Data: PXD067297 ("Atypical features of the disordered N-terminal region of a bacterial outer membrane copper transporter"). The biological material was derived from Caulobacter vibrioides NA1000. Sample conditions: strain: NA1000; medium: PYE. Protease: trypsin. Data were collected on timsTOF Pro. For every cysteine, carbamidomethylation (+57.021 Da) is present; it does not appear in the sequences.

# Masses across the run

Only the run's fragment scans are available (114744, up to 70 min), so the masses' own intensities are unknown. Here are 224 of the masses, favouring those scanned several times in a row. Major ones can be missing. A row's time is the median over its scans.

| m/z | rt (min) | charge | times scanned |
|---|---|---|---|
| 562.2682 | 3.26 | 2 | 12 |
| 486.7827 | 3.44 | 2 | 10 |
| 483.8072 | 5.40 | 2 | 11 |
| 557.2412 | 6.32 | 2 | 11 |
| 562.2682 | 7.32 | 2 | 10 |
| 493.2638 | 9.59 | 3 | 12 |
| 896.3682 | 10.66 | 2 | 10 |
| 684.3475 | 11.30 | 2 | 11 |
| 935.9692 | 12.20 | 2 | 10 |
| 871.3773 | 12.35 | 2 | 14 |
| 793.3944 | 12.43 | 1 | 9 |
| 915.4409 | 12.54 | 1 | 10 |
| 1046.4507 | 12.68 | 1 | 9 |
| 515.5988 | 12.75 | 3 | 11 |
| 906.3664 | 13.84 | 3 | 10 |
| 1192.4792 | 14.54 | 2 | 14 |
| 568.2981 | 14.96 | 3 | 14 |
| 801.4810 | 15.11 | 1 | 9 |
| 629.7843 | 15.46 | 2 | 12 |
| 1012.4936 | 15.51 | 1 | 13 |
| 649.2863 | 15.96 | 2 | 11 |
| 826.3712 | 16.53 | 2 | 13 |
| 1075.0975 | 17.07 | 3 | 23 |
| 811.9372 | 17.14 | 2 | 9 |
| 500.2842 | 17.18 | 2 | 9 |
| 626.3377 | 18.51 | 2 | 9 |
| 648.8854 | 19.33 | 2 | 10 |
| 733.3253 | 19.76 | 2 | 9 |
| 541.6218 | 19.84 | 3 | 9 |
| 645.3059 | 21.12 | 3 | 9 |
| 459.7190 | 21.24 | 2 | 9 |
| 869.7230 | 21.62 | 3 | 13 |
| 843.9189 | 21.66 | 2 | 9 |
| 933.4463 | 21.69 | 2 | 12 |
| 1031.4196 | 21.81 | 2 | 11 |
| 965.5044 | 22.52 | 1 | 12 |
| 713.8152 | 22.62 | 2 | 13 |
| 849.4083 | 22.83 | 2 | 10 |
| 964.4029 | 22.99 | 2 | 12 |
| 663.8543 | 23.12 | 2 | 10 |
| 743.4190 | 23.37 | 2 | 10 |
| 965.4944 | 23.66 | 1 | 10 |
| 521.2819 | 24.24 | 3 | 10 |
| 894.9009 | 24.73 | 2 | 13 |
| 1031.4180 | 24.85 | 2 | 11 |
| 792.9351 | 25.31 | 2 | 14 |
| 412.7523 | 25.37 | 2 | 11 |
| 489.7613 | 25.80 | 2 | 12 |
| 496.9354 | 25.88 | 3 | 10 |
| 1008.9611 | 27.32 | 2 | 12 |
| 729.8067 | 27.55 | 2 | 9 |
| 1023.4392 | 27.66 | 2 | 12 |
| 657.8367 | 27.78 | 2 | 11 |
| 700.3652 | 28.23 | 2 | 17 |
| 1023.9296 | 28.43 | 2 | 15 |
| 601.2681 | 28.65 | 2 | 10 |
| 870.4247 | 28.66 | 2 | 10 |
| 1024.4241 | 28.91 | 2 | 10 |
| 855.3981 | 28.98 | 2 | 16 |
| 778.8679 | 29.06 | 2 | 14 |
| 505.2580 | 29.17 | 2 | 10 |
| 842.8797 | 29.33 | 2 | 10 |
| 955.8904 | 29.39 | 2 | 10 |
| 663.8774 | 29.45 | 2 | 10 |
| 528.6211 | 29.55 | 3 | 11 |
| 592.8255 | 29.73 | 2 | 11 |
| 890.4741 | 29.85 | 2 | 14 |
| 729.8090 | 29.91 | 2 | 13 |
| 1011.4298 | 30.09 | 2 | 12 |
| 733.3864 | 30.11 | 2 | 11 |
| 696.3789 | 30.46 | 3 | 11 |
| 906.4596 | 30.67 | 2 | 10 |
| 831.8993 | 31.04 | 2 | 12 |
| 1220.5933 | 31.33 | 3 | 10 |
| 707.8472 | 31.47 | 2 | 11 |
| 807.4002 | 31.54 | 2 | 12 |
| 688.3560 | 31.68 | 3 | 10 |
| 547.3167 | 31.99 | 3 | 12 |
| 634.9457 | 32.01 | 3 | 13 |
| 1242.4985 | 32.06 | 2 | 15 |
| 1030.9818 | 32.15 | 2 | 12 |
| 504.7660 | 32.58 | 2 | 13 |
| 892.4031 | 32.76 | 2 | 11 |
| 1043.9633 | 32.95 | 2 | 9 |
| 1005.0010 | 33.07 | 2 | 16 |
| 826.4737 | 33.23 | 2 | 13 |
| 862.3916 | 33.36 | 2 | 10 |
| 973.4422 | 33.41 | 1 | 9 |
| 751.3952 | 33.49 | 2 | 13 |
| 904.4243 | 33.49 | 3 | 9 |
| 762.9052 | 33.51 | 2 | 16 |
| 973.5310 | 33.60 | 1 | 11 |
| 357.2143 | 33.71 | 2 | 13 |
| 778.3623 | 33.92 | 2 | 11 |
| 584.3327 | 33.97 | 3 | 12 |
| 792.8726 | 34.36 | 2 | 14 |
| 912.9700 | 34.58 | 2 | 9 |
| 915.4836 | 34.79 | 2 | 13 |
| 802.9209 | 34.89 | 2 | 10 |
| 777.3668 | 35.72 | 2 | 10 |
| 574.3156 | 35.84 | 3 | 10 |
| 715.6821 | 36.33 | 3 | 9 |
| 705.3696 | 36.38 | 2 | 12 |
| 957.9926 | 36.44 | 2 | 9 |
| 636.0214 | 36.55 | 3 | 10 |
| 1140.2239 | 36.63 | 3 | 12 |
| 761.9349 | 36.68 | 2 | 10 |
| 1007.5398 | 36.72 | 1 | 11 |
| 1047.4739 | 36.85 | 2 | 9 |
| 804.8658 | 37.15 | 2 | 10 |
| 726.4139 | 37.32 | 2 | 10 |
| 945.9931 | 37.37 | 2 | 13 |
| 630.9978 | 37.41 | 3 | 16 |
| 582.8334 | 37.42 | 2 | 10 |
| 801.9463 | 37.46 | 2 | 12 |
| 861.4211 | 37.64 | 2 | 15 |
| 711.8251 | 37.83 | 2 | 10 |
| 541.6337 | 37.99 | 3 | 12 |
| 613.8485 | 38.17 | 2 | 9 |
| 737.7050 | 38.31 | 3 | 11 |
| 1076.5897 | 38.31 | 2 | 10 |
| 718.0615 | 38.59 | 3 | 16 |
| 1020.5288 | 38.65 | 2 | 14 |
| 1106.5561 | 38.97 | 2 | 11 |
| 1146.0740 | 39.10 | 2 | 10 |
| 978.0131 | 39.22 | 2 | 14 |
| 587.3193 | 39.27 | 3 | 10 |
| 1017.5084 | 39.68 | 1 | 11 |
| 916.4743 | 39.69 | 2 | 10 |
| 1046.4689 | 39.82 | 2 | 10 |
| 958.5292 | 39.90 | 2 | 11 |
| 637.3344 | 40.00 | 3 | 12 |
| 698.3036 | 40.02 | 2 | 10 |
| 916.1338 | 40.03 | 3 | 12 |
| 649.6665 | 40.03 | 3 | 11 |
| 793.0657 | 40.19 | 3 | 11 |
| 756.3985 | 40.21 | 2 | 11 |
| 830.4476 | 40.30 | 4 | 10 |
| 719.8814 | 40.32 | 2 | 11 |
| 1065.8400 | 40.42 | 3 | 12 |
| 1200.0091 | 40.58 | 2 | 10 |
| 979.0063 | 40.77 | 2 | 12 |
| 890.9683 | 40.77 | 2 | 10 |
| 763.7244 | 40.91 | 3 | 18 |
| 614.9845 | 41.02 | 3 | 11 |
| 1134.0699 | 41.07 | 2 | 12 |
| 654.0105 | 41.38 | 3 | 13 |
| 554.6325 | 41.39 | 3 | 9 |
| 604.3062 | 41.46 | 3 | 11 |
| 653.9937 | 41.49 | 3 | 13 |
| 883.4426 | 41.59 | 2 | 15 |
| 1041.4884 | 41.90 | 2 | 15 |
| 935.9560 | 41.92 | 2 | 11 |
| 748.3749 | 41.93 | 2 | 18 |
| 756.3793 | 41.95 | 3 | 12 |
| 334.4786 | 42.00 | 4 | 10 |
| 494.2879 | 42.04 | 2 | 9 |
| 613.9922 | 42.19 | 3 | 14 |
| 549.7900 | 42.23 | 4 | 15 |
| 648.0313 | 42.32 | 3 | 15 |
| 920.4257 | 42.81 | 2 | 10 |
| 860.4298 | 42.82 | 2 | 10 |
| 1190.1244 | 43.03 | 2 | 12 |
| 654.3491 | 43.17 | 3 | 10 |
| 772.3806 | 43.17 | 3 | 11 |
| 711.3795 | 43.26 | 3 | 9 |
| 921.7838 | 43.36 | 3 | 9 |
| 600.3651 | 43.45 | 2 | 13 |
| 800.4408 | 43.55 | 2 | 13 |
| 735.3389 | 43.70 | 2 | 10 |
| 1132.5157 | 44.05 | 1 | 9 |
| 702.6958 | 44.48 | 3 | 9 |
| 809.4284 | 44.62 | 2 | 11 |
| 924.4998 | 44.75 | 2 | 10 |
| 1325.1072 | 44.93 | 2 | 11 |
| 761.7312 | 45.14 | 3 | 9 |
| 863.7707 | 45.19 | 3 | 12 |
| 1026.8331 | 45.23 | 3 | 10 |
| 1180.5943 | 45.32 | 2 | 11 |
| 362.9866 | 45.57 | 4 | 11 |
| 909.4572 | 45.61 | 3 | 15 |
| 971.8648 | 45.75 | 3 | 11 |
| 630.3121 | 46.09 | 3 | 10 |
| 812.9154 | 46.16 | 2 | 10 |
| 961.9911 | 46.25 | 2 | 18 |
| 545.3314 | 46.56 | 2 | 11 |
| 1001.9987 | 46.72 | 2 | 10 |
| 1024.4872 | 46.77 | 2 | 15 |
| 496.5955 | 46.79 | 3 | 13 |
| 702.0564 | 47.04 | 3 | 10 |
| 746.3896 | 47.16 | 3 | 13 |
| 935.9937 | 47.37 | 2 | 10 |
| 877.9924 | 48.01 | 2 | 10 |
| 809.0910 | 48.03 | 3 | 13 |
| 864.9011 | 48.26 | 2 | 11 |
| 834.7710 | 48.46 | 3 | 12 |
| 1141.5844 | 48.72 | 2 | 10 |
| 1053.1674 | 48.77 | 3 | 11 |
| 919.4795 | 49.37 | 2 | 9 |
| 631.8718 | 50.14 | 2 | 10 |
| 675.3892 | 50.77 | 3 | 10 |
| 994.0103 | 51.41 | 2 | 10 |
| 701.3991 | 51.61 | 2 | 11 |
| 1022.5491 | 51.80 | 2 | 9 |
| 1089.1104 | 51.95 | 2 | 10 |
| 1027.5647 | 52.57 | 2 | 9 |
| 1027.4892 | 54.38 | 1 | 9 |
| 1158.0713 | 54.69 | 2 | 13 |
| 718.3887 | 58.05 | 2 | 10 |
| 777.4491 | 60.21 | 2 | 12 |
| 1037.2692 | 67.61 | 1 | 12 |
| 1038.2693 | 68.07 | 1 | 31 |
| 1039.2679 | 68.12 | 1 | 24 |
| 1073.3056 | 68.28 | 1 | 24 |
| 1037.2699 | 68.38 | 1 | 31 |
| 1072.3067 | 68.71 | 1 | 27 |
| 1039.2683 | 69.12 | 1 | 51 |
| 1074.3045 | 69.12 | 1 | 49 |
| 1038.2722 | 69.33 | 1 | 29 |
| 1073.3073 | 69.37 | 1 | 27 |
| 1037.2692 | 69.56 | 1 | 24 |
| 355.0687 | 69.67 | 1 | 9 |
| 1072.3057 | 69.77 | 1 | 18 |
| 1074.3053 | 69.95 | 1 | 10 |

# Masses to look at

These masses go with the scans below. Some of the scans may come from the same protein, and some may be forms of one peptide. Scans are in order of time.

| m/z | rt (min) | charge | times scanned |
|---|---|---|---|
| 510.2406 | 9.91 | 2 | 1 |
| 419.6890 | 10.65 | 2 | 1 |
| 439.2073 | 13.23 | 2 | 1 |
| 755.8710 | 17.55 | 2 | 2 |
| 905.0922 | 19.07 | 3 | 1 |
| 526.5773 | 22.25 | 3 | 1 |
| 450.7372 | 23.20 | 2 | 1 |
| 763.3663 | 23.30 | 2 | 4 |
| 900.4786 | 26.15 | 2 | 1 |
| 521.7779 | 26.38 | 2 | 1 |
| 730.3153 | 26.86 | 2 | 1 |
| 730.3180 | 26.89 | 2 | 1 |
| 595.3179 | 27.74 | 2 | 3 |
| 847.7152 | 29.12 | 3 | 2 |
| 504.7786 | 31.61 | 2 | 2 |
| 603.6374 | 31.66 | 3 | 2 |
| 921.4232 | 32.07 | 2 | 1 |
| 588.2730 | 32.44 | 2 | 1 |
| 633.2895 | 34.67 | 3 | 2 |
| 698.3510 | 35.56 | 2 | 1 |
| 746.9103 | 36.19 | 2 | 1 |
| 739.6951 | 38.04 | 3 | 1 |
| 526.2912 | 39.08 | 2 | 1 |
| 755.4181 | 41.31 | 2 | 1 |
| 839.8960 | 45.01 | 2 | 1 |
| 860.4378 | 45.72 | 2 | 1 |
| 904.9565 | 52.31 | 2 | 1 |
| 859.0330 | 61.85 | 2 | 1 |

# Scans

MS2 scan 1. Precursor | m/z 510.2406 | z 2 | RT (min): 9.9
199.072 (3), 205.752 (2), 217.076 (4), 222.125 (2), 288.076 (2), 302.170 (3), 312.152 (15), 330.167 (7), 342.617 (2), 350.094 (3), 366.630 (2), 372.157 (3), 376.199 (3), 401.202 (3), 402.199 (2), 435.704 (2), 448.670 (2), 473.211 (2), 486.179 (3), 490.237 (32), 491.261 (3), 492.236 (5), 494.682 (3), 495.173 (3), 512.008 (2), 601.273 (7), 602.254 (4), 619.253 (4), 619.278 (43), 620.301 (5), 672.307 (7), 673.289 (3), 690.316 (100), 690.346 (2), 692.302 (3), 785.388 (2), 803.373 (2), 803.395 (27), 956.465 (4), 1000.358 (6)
Assignment: DTIAENSGGR 99%
From: Transcriptional regulator, TetR family (CC_2204, Q9A690)
Matched peaks: 376.199 (y4) | 490.237 (y5) | 619.278 (y6) | 690.316 (y7) | 803.395 (y8) | 402.199 (y8^2+) | 330.167 (b3) | 401.202 (b4) | 473.211 (y5-17) | 601.273 (y6-18) | 602.254 (y6-17) | 672.307 (y7-18) | 673.289 (y7-17) | 785.388 (y8-18) | 199.072 (b2-18) | 312.152 (b3-18) | 302.170 (a3)

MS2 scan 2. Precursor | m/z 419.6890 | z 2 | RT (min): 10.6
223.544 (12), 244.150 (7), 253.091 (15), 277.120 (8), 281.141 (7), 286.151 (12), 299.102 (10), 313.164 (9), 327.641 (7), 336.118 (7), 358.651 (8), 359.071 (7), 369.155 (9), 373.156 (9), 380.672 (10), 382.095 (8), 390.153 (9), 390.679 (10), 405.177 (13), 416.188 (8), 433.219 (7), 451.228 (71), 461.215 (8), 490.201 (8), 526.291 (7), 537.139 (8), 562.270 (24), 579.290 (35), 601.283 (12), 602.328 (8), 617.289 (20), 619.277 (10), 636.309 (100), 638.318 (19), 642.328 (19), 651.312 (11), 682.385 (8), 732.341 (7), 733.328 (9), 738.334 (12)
Assignment: DSGQFER 90%
From: ABC transporter-associated protein SufB (sufB, A0A0H3C9H3)
Matched peaks: 451.228 (y3) | 579.290 (y4) | 636.309 (y5) | 286.151 (y2-18) | 433.219 (y3-18) | 562.270 (y4-17) | 281.141 (y4-18^2+) | 619.277 (y5-17) | 277.120 (FE internal) | 405.177 (QFE internal)

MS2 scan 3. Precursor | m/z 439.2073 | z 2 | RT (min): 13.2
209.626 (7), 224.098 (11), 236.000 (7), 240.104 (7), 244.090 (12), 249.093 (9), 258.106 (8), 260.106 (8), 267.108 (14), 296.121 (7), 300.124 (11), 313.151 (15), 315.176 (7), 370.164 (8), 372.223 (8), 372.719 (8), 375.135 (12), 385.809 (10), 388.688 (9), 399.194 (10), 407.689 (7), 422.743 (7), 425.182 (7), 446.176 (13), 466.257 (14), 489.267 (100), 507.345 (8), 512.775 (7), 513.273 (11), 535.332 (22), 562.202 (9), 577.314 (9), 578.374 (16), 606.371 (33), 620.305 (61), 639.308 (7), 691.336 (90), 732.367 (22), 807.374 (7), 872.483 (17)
Assignment: ADAMGADVK 99%
From: TonB-dependent receptor (CCNA_01203, A0A0H3C6R8)
Matched peaks: 489.267 (y5) | 620.305 (y6) | 691.336 (y7) | 258.106 (b3) | 446.176 (b5) | 244.090 (GAD internal) | 260.106 (AMG internal)

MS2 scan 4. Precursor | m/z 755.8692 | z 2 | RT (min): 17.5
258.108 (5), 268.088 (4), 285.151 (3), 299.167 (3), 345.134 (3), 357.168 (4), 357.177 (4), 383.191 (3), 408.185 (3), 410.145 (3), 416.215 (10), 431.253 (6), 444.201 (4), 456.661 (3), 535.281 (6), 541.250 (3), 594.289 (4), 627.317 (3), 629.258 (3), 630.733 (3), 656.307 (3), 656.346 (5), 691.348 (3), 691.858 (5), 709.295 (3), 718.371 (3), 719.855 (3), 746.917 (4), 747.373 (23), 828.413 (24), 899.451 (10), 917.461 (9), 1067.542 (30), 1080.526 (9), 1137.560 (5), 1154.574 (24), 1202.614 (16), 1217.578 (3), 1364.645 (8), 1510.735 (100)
Assignment: EAGVSPAAPYHHFK 90%
From: Transcriptional regulator, TetR family (CC_2204, Q9A690)
Matched peaks: 828.413 (y6) | 899.451 (y7) | 1067.542 (y9) | 1154.574 (y10) | 627.317 (y11^2+) | 691.348 (y13^2+) | 258.108 (b3) | 357.177 (b4) | 444.201 (b5) | 1080.526 (b11) | 1217.578 (b12) | 1364.645 (b13) | 1137.560 (y10-17) | 594.289 (b7-18) | 416.215 (a5) | 747.373 (precursor-17^2+) | 1510.735 (precursor)

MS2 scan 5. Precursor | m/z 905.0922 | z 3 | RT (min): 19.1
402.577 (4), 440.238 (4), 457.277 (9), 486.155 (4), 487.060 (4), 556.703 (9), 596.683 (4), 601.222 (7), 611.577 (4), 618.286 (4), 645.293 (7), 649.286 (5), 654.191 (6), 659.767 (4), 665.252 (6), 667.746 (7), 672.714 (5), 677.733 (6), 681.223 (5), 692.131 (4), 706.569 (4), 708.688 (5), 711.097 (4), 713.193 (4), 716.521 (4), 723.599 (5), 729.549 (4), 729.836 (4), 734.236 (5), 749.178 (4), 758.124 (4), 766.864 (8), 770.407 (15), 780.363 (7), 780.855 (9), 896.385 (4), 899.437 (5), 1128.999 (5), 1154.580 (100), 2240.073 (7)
Assignment: AFAEGAAKPEGSEGEGAPSAEGAGQPAAAK 60%
From: Magnesium transporter MgtE intracellular domain-containing protein (CCNA_02138, A0A0H3C9Y2), if the peptide is right
Matched peaks: 457.277 (y5) | 770.407 (y9) | 1154.580 (y13) | 618.286 (b7) | 780.363 (b17^2+) | 1128.999 (b25^2+)

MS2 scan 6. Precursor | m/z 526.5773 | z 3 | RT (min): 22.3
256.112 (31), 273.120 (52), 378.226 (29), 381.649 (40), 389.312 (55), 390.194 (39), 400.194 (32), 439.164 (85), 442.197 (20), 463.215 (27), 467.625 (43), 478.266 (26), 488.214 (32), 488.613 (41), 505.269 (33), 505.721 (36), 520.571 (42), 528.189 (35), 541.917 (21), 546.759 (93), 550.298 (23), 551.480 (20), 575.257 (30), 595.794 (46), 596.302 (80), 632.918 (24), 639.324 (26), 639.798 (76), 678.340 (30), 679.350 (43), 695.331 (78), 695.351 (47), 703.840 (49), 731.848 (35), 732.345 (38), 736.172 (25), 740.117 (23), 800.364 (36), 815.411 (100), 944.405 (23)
Assignment: N[Deamidated]GQSVFEHEATTTR 40% / NGQ[Deamidated]SVFEHEATTTR 35%
Positional isomers that this scan does not fully resolve.
From: ABC transporter-associated protein SufB (sufB, A0A0H3C9H3), if the peptide is right
Matched peaks, taking the likeliest candidate: 478.266 (y4) | 678.340 (y6) | 815.411 (y7) | 595.794 (y10^2+) | 731.848 (y13^2+) | 273.120 (a3) | 520.571 (precursor-18^3+) | 732.345 (y13^2+ isotope)

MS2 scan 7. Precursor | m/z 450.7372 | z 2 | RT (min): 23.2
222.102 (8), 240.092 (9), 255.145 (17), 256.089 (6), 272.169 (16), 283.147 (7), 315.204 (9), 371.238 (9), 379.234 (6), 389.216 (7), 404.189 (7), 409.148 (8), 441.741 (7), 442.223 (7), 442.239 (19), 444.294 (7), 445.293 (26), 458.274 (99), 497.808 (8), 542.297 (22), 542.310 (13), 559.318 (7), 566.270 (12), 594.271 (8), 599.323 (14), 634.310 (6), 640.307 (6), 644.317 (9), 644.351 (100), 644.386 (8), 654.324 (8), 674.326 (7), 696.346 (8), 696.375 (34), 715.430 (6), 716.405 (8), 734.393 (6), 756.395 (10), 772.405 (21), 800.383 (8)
Assignment: QQWSVPR 99%
From: Uncharacterized protein (CCNA_03014, A0A0H3CB71)
Matched peaks: 272.169 (y2) | 371.238 (y3) | 458.274 (y4) | 644.351 (y5) | 772.405 (y6) | 255.145 (y2-17) | 441.741 (precursor-18^2+) | 442.223 (precursor-17^2+)

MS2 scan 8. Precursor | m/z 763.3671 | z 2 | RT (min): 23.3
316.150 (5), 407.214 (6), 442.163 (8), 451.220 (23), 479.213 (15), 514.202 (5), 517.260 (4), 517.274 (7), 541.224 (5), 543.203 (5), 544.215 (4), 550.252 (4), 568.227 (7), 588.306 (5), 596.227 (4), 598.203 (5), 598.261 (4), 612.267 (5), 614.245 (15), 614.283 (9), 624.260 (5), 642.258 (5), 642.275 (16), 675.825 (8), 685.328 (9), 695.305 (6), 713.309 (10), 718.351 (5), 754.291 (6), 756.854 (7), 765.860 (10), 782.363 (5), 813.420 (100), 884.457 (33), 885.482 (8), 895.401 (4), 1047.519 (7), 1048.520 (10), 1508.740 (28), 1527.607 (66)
Assignment: VTDYYAPQAEGGVR 90%
From: dTDP-4-dehydrorhamnose 3,5-epimerase (CCNA_03748, A0A0H3CD10)
Matched peaks: 517.274 (y5) | 588.306 (y6) | 813.420 (y8) | 407.214 (y8^2+) | 884.457 (y9) | 1047.519 (y10) | 316.150 (b3) | 479.213 (b4) | 642.275 (b5) | 713.309 (b6) | 624.260 (b5-18) | 695.305 (b6-18) | 451.220 (a4) | 614.283 (a5) | 442.163 (DYY internal)

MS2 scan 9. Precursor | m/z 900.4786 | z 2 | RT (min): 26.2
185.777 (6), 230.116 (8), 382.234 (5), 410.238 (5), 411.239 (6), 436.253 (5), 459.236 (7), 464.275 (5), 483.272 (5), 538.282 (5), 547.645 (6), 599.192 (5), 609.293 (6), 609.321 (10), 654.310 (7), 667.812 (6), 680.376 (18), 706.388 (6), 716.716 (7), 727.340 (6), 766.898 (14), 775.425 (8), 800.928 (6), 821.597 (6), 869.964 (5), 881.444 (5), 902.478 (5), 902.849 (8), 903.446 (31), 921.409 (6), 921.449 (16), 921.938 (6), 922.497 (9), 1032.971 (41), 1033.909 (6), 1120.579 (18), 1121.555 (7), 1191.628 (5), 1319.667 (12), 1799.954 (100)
Assignment: AAGPLAGAAPAAARPPANQAG 90%
From: Magnesium transporter MgtE intracellular domain-containing protein (CCNA_02138, A0A0H3C9Y2)
Matched peaks: 654.310 (y7) | 881.444 (y9) | 1120.579 (y12) | 1191.628 (y13) | 1319.667 (y15) | 800.928 (y18^2+) | 410.238 (b5) | 609.321 (b8) | 680.376 (b9) | 706.388 (b17^2+)

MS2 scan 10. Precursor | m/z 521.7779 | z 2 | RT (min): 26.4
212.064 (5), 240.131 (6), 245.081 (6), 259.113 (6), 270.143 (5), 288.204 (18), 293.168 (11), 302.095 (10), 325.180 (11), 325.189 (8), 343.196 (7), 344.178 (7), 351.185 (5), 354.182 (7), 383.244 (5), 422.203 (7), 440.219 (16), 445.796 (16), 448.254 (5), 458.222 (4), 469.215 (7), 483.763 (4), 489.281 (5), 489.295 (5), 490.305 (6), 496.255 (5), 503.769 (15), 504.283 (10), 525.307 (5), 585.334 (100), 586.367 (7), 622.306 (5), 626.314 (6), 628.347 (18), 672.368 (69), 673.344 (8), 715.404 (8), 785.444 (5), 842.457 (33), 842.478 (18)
Assignment: EAGLSPAELR 99%
From: Magnesium transporter MgtE intracellular domain-containing protein (CCNA_02138, A0A0H3C9Y2)
Matched peaks: 288.204 (y2) | 585.334 (y5) | 293.168 (y5^2+) | 672.368 (y6) | 785.444 (y7) | 842.478 (y8) | 458.222 (b5) | 626.314 (b7) | 448.254 (y9-18^2+) | 440.219 (b5-18)

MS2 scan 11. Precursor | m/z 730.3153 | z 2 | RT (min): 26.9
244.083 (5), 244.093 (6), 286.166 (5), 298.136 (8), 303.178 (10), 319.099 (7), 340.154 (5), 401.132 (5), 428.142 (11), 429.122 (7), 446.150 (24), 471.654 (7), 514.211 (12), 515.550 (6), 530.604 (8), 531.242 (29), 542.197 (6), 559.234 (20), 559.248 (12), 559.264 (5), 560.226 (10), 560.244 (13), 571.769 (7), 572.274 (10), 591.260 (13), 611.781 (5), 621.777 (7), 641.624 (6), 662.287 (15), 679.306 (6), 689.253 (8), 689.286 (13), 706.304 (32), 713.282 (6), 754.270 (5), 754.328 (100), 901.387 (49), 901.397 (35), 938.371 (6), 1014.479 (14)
Assignment: SDDQLFYCQQR 99%
From: ABC transporter-associated protein SufB (sufB, A0A0H3C9H3)
Matched peaks: 303.178 (y2) | 591.260 (y4) | 754.328 (y5) | 901.397 (y6) | 1014.479 (y7) | 571.769 (y8^2+) | 446.150 (b4) | 559.234 (b5) | 706.304 (b6) | 428.142 (b4-18) | 429.122 (b4-17) | 531.242 (a5) | 244.093 (DQ internal)

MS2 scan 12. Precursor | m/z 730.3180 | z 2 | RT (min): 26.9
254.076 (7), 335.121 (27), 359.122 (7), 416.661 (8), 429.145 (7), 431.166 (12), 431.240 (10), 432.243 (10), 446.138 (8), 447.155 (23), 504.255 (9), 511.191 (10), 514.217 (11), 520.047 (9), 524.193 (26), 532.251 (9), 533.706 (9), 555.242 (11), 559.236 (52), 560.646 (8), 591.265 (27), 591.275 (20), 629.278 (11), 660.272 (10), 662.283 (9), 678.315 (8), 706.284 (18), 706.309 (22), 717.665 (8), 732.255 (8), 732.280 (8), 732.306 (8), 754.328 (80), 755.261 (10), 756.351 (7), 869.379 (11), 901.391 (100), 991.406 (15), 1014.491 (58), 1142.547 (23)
Same precursor as scan 11 and at about the same time. Shared peaks include scan 11's b5, b6, y4, y5, y6 and y7.
Assignment: SDDQLFYCQQR 99%
From: ABC transporter-associated protein SufB (sufB, A0A0H3C9H3)
Matched peaks: 431.240 (y3) | 591.265 (y4) | 754.328 (y5) | 901.391 (y6) | 1014.491 (y7) | 1142.547 (y8) | 629.278 (y9^2+) | 559.236 (b5) | 706.309 (b6) | 869.379 (b7) | 678.315 (a6) | 359.122 (DDQ internal)

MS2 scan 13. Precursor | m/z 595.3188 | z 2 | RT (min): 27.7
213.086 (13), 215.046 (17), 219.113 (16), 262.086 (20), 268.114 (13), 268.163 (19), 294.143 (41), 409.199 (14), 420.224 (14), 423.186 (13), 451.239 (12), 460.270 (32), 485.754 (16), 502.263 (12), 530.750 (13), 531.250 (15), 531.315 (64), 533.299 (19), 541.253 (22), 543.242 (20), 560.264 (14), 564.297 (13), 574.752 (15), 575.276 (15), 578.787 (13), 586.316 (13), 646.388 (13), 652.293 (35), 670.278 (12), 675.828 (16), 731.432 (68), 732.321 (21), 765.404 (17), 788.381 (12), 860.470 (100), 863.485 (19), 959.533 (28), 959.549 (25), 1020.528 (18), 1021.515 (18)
Assignment: ETVETVAALEK 99%
From: ABC transporter-associated protein SufB (sufB, A0A0H3C9H3)
Matched peaks: 460.270 (y4) | 531.315 (y5) | 731.432 (y7) | 860.470 (y8) | 959.533 (y9) | 560.264 (b5) | 213.086 (b2-18) | 586.316 (precursor-18^2+)

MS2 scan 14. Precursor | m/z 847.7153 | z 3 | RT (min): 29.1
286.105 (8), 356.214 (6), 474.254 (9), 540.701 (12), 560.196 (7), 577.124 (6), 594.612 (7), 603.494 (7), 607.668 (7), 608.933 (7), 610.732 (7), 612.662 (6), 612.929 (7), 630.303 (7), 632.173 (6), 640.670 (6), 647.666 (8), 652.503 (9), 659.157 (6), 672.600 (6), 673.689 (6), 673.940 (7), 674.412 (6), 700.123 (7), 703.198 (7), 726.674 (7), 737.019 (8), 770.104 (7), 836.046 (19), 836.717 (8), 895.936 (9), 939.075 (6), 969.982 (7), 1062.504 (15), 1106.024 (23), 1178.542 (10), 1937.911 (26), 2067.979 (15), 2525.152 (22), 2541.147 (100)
Assignment: GEGSSGEFYSIAVTNGHQQADTGTK 60%
From: ABC transporter-associated protein SufB (sufB, A0A0H3C9H3), if the peptide is right
Matched peaks: 895.936 (y17^2+) | 1937.911 (y18) | 1062.504 (y20^2+) | 1106.024 (y21^2+) | 2541.147 (precursor)

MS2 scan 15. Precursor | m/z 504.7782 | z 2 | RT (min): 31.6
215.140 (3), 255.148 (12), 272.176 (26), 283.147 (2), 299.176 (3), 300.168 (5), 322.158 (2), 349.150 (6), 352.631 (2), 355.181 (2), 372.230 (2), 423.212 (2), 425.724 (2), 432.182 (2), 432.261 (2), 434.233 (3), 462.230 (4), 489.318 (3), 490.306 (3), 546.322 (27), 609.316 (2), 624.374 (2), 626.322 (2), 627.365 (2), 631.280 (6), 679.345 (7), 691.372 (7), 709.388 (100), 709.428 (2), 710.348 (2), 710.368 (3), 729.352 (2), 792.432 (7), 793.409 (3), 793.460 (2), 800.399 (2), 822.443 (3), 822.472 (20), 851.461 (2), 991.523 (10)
Assignment: WIYGGAITK 90%
From: TonB-dependent receptor (CCNA_01203, A0A0H3C6R8)
Matched peaks: 546.322 (y6) | 709.388 (y7) | 822.472 (y8) | 300.168 (b2) | 691.372 (y7-18) | 272.176 (a2) | 215.140 (IT internal) | 349.150 (YGGA internal)

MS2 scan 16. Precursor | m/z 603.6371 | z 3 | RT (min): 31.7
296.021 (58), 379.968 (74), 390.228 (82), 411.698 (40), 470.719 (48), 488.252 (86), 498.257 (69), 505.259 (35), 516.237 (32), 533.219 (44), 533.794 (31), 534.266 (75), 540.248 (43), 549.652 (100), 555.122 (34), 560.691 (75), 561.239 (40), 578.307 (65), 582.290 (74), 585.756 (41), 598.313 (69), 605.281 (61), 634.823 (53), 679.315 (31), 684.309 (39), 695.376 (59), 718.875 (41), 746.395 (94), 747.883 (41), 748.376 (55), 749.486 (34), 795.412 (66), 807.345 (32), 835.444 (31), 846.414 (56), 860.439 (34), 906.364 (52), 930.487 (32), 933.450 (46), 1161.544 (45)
Assignment: NSIDLAQHAETLGFHR 90%
From: Luciferase-like monooxygenase (CCNA_02034, A0A0H3C8T7)
Matched peaks: 930.487 (y8) | 534.266 (y9^2+) | 598.313 (y10^2+) | 747.883 (y13^2+) | 498.257 (y4-18) | 795.412 (y14-18^2+) | 933.450 (b9-17)

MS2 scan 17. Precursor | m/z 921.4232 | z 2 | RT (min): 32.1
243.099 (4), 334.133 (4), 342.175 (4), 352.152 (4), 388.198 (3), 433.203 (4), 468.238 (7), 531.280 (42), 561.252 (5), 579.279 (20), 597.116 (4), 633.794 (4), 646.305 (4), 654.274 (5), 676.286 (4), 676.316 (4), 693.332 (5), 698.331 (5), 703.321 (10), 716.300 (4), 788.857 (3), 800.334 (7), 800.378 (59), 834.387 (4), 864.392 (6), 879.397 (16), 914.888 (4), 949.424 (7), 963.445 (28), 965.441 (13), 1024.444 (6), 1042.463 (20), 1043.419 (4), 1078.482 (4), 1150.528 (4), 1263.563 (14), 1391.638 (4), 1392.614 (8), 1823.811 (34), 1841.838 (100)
Assignment: YSTVQNWYPGDPETGK 99%
From: ABC transporter-associated protein SufB (sufB, A0A0H3C9H3)
Matched peaks: 531.280 (y5) | 646.305 (y6) | 703.321 (y7) | 800.378 (y8) | 963.445 (y9) | 1263.563 (y11) | 1391.638 (y12) | 352.152 (b3) | 579.279 (b5) | 693.332 (b6) | 879.397 (b7) | 1042.463 (b8) | 433.203 (b4-18) | 676.286 (b6-17) | 1024.444 (b8-18) | 1841.838 (precursor) | 342.175 (VQN internal)

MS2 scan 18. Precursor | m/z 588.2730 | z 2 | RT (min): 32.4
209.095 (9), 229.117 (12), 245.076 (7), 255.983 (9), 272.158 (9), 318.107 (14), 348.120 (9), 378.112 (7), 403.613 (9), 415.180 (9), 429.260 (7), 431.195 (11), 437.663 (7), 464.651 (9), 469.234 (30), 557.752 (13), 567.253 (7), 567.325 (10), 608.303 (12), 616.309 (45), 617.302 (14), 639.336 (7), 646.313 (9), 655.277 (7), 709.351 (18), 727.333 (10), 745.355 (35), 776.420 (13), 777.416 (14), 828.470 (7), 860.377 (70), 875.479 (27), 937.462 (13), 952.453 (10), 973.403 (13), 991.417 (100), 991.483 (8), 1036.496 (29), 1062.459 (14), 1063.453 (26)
Assignment: LAMDEPDWAK 99%
From: ABC transporter-associated protein SufB (sufB, A0A0H3C9H3)
Matched peaks: 616.309 (y5) | 745.355 (y6) | 860.377 (y7) | 991.417 (y8) | 1062.459 (y9) | 431.195 (b4) | 727.333 (y6-18) | 973.403 (y8-18) | 245.076 (DE internal)

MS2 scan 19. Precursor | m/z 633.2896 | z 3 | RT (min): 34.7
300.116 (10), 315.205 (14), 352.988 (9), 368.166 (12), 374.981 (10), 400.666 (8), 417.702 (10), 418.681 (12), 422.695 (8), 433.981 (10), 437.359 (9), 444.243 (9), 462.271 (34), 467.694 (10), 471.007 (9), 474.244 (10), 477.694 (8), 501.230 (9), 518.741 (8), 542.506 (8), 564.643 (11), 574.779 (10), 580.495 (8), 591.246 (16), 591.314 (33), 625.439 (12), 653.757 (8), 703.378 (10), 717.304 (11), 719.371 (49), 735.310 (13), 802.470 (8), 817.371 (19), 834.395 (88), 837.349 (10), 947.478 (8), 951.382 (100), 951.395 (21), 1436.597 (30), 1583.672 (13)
Assignment: YEHGFTTDIDQEFAPK 99%
From: ABC transporter-associated protein SufB (sufB, A0A0H3C9H3)
Matched peaks: 315.205 (y3) | 462.271 (y4) | 591.314 (y5) | 719.371 (y6) | 834.395 (y7) | 417.702 (y7^2+) | 947.478 (y8) | 474.244 (y8^2+) | 735.310 (b6) | 418.681 (b7^2+) | 951.382 (b8) | 1436.597 (b12) | 1583.672 (b13) | 817.371 (y7-17) | 717.304 (b6-18)

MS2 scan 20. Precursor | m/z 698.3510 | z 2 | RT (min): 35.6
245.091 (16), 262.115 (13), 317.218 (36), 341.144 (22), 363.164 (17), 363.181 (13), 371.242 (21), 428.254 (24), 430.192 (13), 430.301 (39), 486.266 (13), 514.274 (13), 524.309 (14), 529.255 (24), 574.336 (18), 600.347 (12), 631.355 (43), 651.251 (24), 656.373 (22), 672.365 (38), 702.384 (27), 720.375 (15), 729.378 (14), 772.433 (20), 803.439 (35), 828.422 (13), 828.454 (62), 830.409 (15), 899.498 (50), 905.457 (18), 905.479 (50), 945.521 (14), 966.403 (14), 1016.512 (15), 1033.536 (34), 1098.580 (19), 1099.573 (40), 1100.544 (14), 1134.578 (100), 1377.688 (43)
Assignment: NFTQCDSLLIGK 99%
From: ABC transporter-associated protein SufB (sufB, A0A0H3C9H3)
Matched peaks: 317.218 (y3) | 430.301 (y4) | 905.479 (y8) | 1033.536 (y9) | 1134.578 (y10) | 262.115 (b2) | 363.164 (b3) | 651.251 (b5) | 966.403 (b8) | 1016.512 (y9-17) | 245.091 (b2-17)
Likely interfering peptide: AILEAAGVEATVPR, 2+, precursor 698.89. Ions: 371.242 (y3) | 672.365 (y6) | 828.454 (y8) | 899.498 (y9) | 1099.573 (y11)

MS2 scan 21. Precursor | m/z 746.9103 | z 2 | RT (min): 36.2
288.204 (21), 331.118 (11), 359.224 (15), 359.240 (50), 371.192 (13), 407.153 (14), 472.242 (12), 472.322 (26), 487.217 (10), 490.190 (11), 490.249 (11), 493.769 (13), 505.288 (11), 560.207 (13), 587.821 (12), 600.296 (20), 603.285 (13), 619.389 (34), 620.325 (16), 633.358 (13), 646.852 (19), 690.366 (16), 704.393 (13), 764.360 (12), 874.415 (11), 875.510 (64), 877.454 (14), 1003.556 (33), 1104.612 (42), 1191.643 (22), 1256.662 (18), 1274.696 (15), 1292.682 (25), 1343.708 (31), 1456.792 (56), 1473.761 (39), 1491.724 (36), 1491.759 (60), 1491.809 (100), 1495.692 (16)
Assignment: LSTSTQQQFLALR 99%
From: Luciferase-like monooxygenase (CCNA_02034, A0A0H3C8T7)
Matched peaks: 288.204 (y2) | 359.240 (y3) | 472.322 (y4) | 619.389 (y5) | 875.510 (y7) | 1003.556 (y8) | 1104.612 (y9) | 1191.643 (y10) | 1292.682 (y11) | 646.852 (y11^2+) | 690.366 (y12^2+) | 490.249 (b5) | 874.415 (b8) | 493.769 (y8-17^2+) | 587.821 (y10-17^2+) | 1274.696 (y11-18) | 371.192 (b4-18) | 472.242 (b5-18) | 600.296 (b6-18)

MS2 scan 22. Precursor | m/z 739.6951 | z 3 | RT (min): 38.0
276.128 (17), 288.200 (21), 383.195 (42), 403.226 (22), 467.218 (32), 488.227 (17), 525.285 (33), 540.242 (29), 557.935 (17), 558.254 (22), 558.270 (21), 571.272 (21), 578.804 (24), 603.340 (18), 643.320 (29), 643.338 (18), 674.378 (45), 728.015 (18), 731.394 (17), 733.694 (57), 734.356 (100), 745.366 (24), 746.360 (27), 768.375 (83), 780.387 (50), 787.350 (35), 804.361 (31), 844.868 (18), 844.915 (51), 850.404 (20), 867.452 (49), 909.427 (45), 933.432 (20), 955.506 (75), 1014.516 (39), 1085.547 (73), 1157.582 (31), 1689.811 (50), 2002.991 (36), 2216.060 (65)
Assignment: QSALEEAGFQAAFVQDNHVR 99%
From: dTDP-4-dehydrorhamnose 3,5-epimerase (CCNA_03748, A0A0H3CD10)
Matched peaks: 525.285 (y4) | 768.375 (y6) | 867.452 (y7) | 1014.516 (y8) | 1085.547 (y9) | 578.804 (y10^2+) | 780.387 (y14^2+) | 844.915 (y15^2+) | 909.427 (y16^2+) | 933.432 (b9) | 850.404 (y7-17) | 383.195 (b4-17) | 733.694 (precursor-18^3+)

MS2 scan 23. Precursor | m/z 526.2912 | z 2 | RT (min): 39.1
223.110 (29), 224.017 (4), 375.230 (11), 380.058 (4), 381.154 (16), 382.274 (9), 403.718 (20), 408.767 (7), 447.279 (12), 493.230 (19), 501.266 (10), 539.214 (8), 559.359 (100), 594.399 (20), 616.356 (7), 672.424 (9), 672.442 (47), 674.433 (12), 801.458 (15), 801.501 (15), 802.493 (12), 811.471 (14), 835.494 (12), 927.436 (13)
Assignment: SYEILASLR 45% / SYEILASIR 45%
Mass alone cannot separate the I and L versions.
From: Luciferase-like monooxygenase (CCNA_02034, A0A0H3C8T7)
Matched peaks, taking the likeliest candidate: 375.230 (y3) | 559.359 (y5) | 672.442 (y6) | 493.230 (b4) | 223.110 (a2)

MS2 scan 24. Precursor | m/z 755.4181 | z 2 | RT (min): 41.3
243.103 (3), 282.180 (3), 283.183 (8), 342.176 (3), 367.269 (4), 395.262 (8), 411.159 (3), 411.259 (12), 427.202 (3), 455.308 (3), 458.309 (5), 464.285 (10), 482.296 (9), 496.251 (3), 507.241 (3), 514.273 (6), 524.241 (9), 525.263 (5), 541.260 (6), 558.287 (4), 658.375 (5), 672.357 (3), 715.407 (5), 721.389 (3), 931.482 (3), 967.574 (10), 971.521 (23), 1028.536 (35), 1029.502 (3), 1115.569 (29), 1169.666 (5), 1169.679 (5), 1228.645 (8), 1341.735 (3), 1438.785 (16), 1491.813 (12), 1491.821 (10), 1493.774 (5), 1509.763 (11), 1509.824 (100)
Assignment: APLLSPTDGAELGLR 99%
From: TonB-dependent receptor (CCNA_01203, A0A0H3C6R8)
Matched peaks: 458.309 (y4) | 715.407 (y7) | 931.482 (y9) | 1028.536 (y10) | 1115.569 (y11) | 558.287 (y11^2+) | 1228.645 (y12) | 1341.735 (y13) | 1438.785 (y14) | 282.180 (b3) | 395.262 (b4) | 482.296 (b5) | 464.285 (b5-18) | 367.269 (a4) | 1509.824 (precursor) | 411.259 (PLLS internal)
Likely interfering peptide: ANGVTTPLVSIDPVK, 2+, precursor 755.93. Ions: 342.176 (b4) | 658.375 (y6) | 967.574 (y9) | 1169.679 (y11)

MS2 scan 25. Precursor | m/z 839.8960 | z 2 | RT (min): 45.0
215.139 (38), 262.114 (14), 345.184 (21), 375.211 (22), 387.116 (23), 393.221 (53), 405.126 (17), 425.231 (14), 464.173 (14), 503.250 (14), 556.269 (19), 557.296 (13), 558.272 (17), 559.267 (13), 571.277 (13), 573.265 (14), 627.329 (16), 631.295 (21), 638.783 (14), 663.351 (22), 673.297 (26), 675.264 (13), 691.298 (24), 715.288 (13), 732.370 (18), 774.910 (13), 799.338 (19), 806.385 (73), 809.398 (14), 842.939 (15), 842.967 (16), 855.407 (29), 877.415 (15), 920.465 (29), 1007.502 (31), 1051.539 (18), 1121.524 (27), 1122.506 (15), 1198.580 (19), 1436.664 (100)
Assignment: LELSDDSLSYYAFR 90%
From: Uncharacterized protein (CCNA_03014, A0A0H3CB71)
Matched peaks: 393.221 (y3) | 806.385 (y6) | 1121.524 (y9) | 1436.664 (y12) | 558.272 (b5) | 673.297 (b6) | 375.211 (y3-18) | 425.231 (b4-18) | 855.407 (b8-18) | 215.139 (a2) | 405.126 (SDDS internal)

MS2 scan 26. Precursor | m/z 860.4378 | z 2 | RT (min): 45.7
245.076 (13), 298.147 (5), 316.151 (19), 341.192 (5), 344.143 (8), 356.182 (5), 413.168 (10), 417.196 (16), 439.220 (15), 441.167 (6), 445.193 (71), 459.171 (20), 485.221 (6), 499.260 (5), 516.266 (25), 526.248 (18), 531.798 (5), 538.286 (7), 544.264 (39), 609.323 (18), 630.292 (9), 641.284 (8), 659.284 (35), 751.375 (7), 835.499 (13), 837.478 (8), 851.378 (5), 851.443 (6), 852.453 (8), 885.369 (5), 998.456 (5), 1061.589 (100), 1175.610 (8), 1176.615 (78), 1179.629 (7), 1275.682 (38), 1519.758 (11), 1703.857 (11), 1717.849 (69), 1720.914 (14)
Assignment: SLDEVDPELLAVYEK 99%
From: ABC transporter-associated protein SufB (sufB, A0A0H3C9H3)
Matched peaks: 439.220 (y3) | 538.286 (y4) | 609.323 (y5) | 835.499 (y7) | 1061.589 (y9) | 1176.615 (y10) | 1275.682 (y11) | 1519.758 (y13) | 316.151 (b3) | 445.193 (b4) | 544.264 (b5) | 659.284 (b6) | 885.369 (b8) | 998.456 (b9) | 751.375 (y13-18^2+) | 526.248 (b5-18) | 641.284 (b6-18) | 417.196 (a4) | 516.266 (a5) | 851.443 (precursor-18^2+) | 245.076 (DE internal) | 344.143 (DEV internal) | 459.171 (DEVD internal)

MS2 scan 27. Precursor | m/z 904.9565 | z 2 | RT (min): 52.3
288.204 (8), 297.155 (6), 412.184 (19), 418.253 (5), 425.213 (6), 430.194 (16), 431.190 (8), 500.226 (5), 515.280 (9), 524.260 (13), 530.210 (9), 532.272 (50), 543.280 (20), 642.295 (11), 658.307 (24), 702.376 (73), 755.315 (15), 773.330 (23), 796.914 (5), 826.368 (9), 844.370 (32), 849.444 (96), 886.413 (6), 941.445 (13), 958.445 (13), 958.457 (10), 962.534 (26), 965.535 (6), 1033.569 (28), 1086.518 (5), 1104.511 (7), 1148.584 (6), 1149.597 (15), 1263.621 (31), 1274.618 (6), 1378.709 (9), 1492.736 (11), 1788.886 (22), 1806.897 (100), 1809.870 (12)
Assignment: NSIDLAQHAETLGFHR 60%
From: Luciferase-like monooxygenase (CCNA_02034, A0A0H3C8T7), if the peptide is right
Matched peaks: 430.194 (b4) | 543.280 (b5) | 297.155 (b3-18) | 412.184 (b4-18) | 515.280 (a5)
Likely interfering peptide: AGSVDLDDAIFGIDEIR, 2+, precursor 903.45. Ions: 288.204 (y2) | 532.272 (y4) | 658.307 (b7) | 702.376 (y6) | 773.330 (b8) | 844.370 (b9) | 849.444 (y7) | 962.534 (y8) | 1033.569 (y9) | 1263.621 (y11) | 1274.618 (b13)

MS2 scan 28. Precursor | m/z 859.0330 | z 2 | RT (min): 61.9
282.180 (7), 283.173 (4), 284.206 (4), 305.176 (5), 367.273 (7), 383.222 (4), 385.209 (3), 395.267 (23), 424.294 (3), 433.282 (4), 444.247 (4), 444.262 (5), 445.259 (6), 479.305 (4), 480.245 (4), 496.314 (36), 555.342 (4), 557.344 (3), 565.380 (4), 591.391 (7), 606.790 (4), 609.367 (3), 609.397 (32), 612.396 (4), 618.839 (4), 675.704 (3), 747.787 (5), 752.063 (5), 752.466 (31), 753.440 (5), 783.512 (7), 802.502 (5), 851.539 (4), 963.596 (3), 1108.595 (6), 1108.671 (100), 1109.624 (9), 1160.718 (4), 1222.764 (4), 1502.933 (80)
Assignment: ITPLAIPEVLLITPAR 90%
From: dTDP-4-dehydrorhamnose 3,5-epimerase (CCNA_03748, A0A0H3CD10)
Matched peaks: 444.262 (y4) | 557.344 (y5) | 783.512 (y7) | 1108.671 (y10) | 1502.933 (y14) | 802.502 (y15^2+) | 496.314 (b5) | 609.397 (b6) | 1160.718 (b11) | 433.282 (y8-17^2+) | 591.391 (b6-18) | 282.180 (PLA internal) | 395.267 (PLAI internal)

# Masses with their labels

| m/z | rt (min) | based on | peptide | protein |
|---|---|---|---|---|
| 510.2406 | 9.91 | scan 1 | DTIAENSGGR | Transcriptional regulator, TetR family (Q9A690) |
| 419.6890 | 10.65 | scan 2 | DSGQFER | sufB |
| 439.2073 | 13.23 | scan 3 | ADAMGADVK | TonB-dependent receptor (A0A0H3C6R8) |
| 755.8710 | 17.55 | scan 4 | EAGVSPAAPYHHFK | Transcriptional regulator, TetR family (Q9A690) |
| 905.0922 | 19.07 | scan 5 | AFAEGAAKPEGSEGEGAPSAEGAGQPAAAK (uncertain) | Magnesium transporter MgtE intracellular domain-containing protein (A0A0H3C9Y2), if the peptide is right |
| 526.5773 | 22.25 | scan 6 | N[Deamidated]GQSVFEHEATTTR (only a guess) | sufB, if the peptide is right |
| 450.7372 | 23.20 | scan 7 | QQWSVPR | Uncharacterized protein (A0A0H3CB71) |
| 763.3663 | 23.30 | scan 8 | VTDYYAPQAEGGVR | dTDP-4-dehydrorhamnose 3,5-epimerase (A0A0H3CD10) |
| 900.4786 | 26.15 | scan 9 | AAGPLAGAAPAAARPPANQAG | Magnesium transporter MgtE intracellular domain-containing protein (A0A0H3C9Y2) |
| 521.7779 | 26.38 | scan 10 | EAGLSPAELR | Magnesium transporter MgtE intracellular domain-containing protein (A0A0H3C9Y2) |
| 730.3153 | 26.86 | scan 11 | SDDQLFYCQQR | sufB |
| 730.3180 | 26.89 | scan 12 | SDDQLFYCQQR | sufB |
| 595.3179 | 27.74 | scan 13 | ETVETVAALEK | sufB |
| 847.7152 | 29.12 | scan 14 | GEGSSGEFYSIAVTNGHQQADTGTK (uncertain) | sufB, if the peptide is right |
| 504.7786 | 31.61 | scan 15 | WIYGGAITK | TonB-dependent receptor (A0A0H3C6R8) |
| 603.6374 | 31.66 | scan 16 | NSIDLAQHAETLGFHR | Luciferase-like monooxygenase (A0A0H3C8T7) |
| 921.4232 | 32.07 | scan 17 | YSTVQNWYPGDPETGK | sufB |
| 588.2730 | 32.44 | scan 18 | LAMDEPDWAK | sufB |
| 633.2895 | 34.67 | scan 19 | YEHGFTTDIDQEFAPK | sufB |
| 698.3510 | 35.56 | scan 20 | NFTQCDSLLIGK | sufB |
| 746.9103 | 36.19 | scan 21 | LSTSTQQQFLALR | Luciferase-like monooxygenase (A0A0H3C8T7) |
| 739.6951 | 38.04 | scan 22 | QSALEEAGFQAAFVQDNHVR | dTDP-4-dehydrorhamnose 3,5-epimerase (A0A0H3CD10) |
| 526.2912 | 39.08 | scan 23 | SYEILASLR (I or L uncertain) | Luciferase-like monooxygenase (A0A0H3C8T7) |
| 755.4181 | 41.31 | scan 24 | APLLSPTDGAELGLR | TonB-dependent receptor (A0A0H3C6R8) |
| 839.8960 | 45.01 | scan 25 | LELSDDSLSYYAFR | Uncharacterized protein (A0A0H3CB71) |
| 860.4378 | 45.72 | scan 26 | SLDEVDPELLAVYEK | sufB |
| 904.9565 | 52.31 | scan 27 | NSIDLAQHAETLGFHR (uncertain) | Luciferase-like monooxygenase (A0A0H3C8T7), if the peptide is right |
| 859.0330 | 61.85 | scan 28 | ITPLAIPEVLLITPAR | dTDP-4-dehydrorhamnose 3,5-epimerase (A0A0H3CD10) |

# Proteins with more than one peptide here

- Scans 1 and 4: 2 peptides of Transcriptional regulator, TetR family (CC_2204, Q9A690). These scans cover residues 50-63 and 144-153 of its 215 residues.
- Scans 2, 11, 12, 13, 17, 18, 19, 20 and 26: 8 peptides of ABC transporter-associated protein SufB (sufB, A0A0H3C9H3). These scans cover residues 6-32, 64-73, 98-112, 223-229, 273-288, 395-406 and 435-445 of its 489 residues. Scans 6 and 14 may belong here too.
- Scans 3, 15 and 24: 3 peptides of TonB-dependent receptor (CCNA_01203, A0A0H3C6R8). These scans cover residues 314-322, 391-399 and 461-475 of its 660 residues.
- Scans 7 and 25: 2 peptides of Uncharacterized protein (CCNA_03014, A0A0H3CB71). These scans cover residues 223-236 and 238-244 of its 297 residues.
- Scans 8, 22 and 28: 3 peptides of dTDP-4-dehydrorhamnose 3,5-epimerase (CCNA_03748, A0A0H3CD10). These scans cover residues 3-18, 32-51 and 134-147 of its 185 residues.
- Scans 9 and 10: 2 peptides of Magnesium transporter MgtE intracellular domain-containing protein (CCNA_02138, A0A0H3C9Y2). These scans cover residues 85-94 and 244-264 of its 264 residues. Scan 5 may belong here too.
- Scans 16, 21 and 23: 3 peptides of Luciferase-like monooxygenase (CCNA_02034, A0A0H3C8T7). These scans cover residues 35-50, 244-256 and 328-336 of its 337 residues. Scan 27 may belong here too.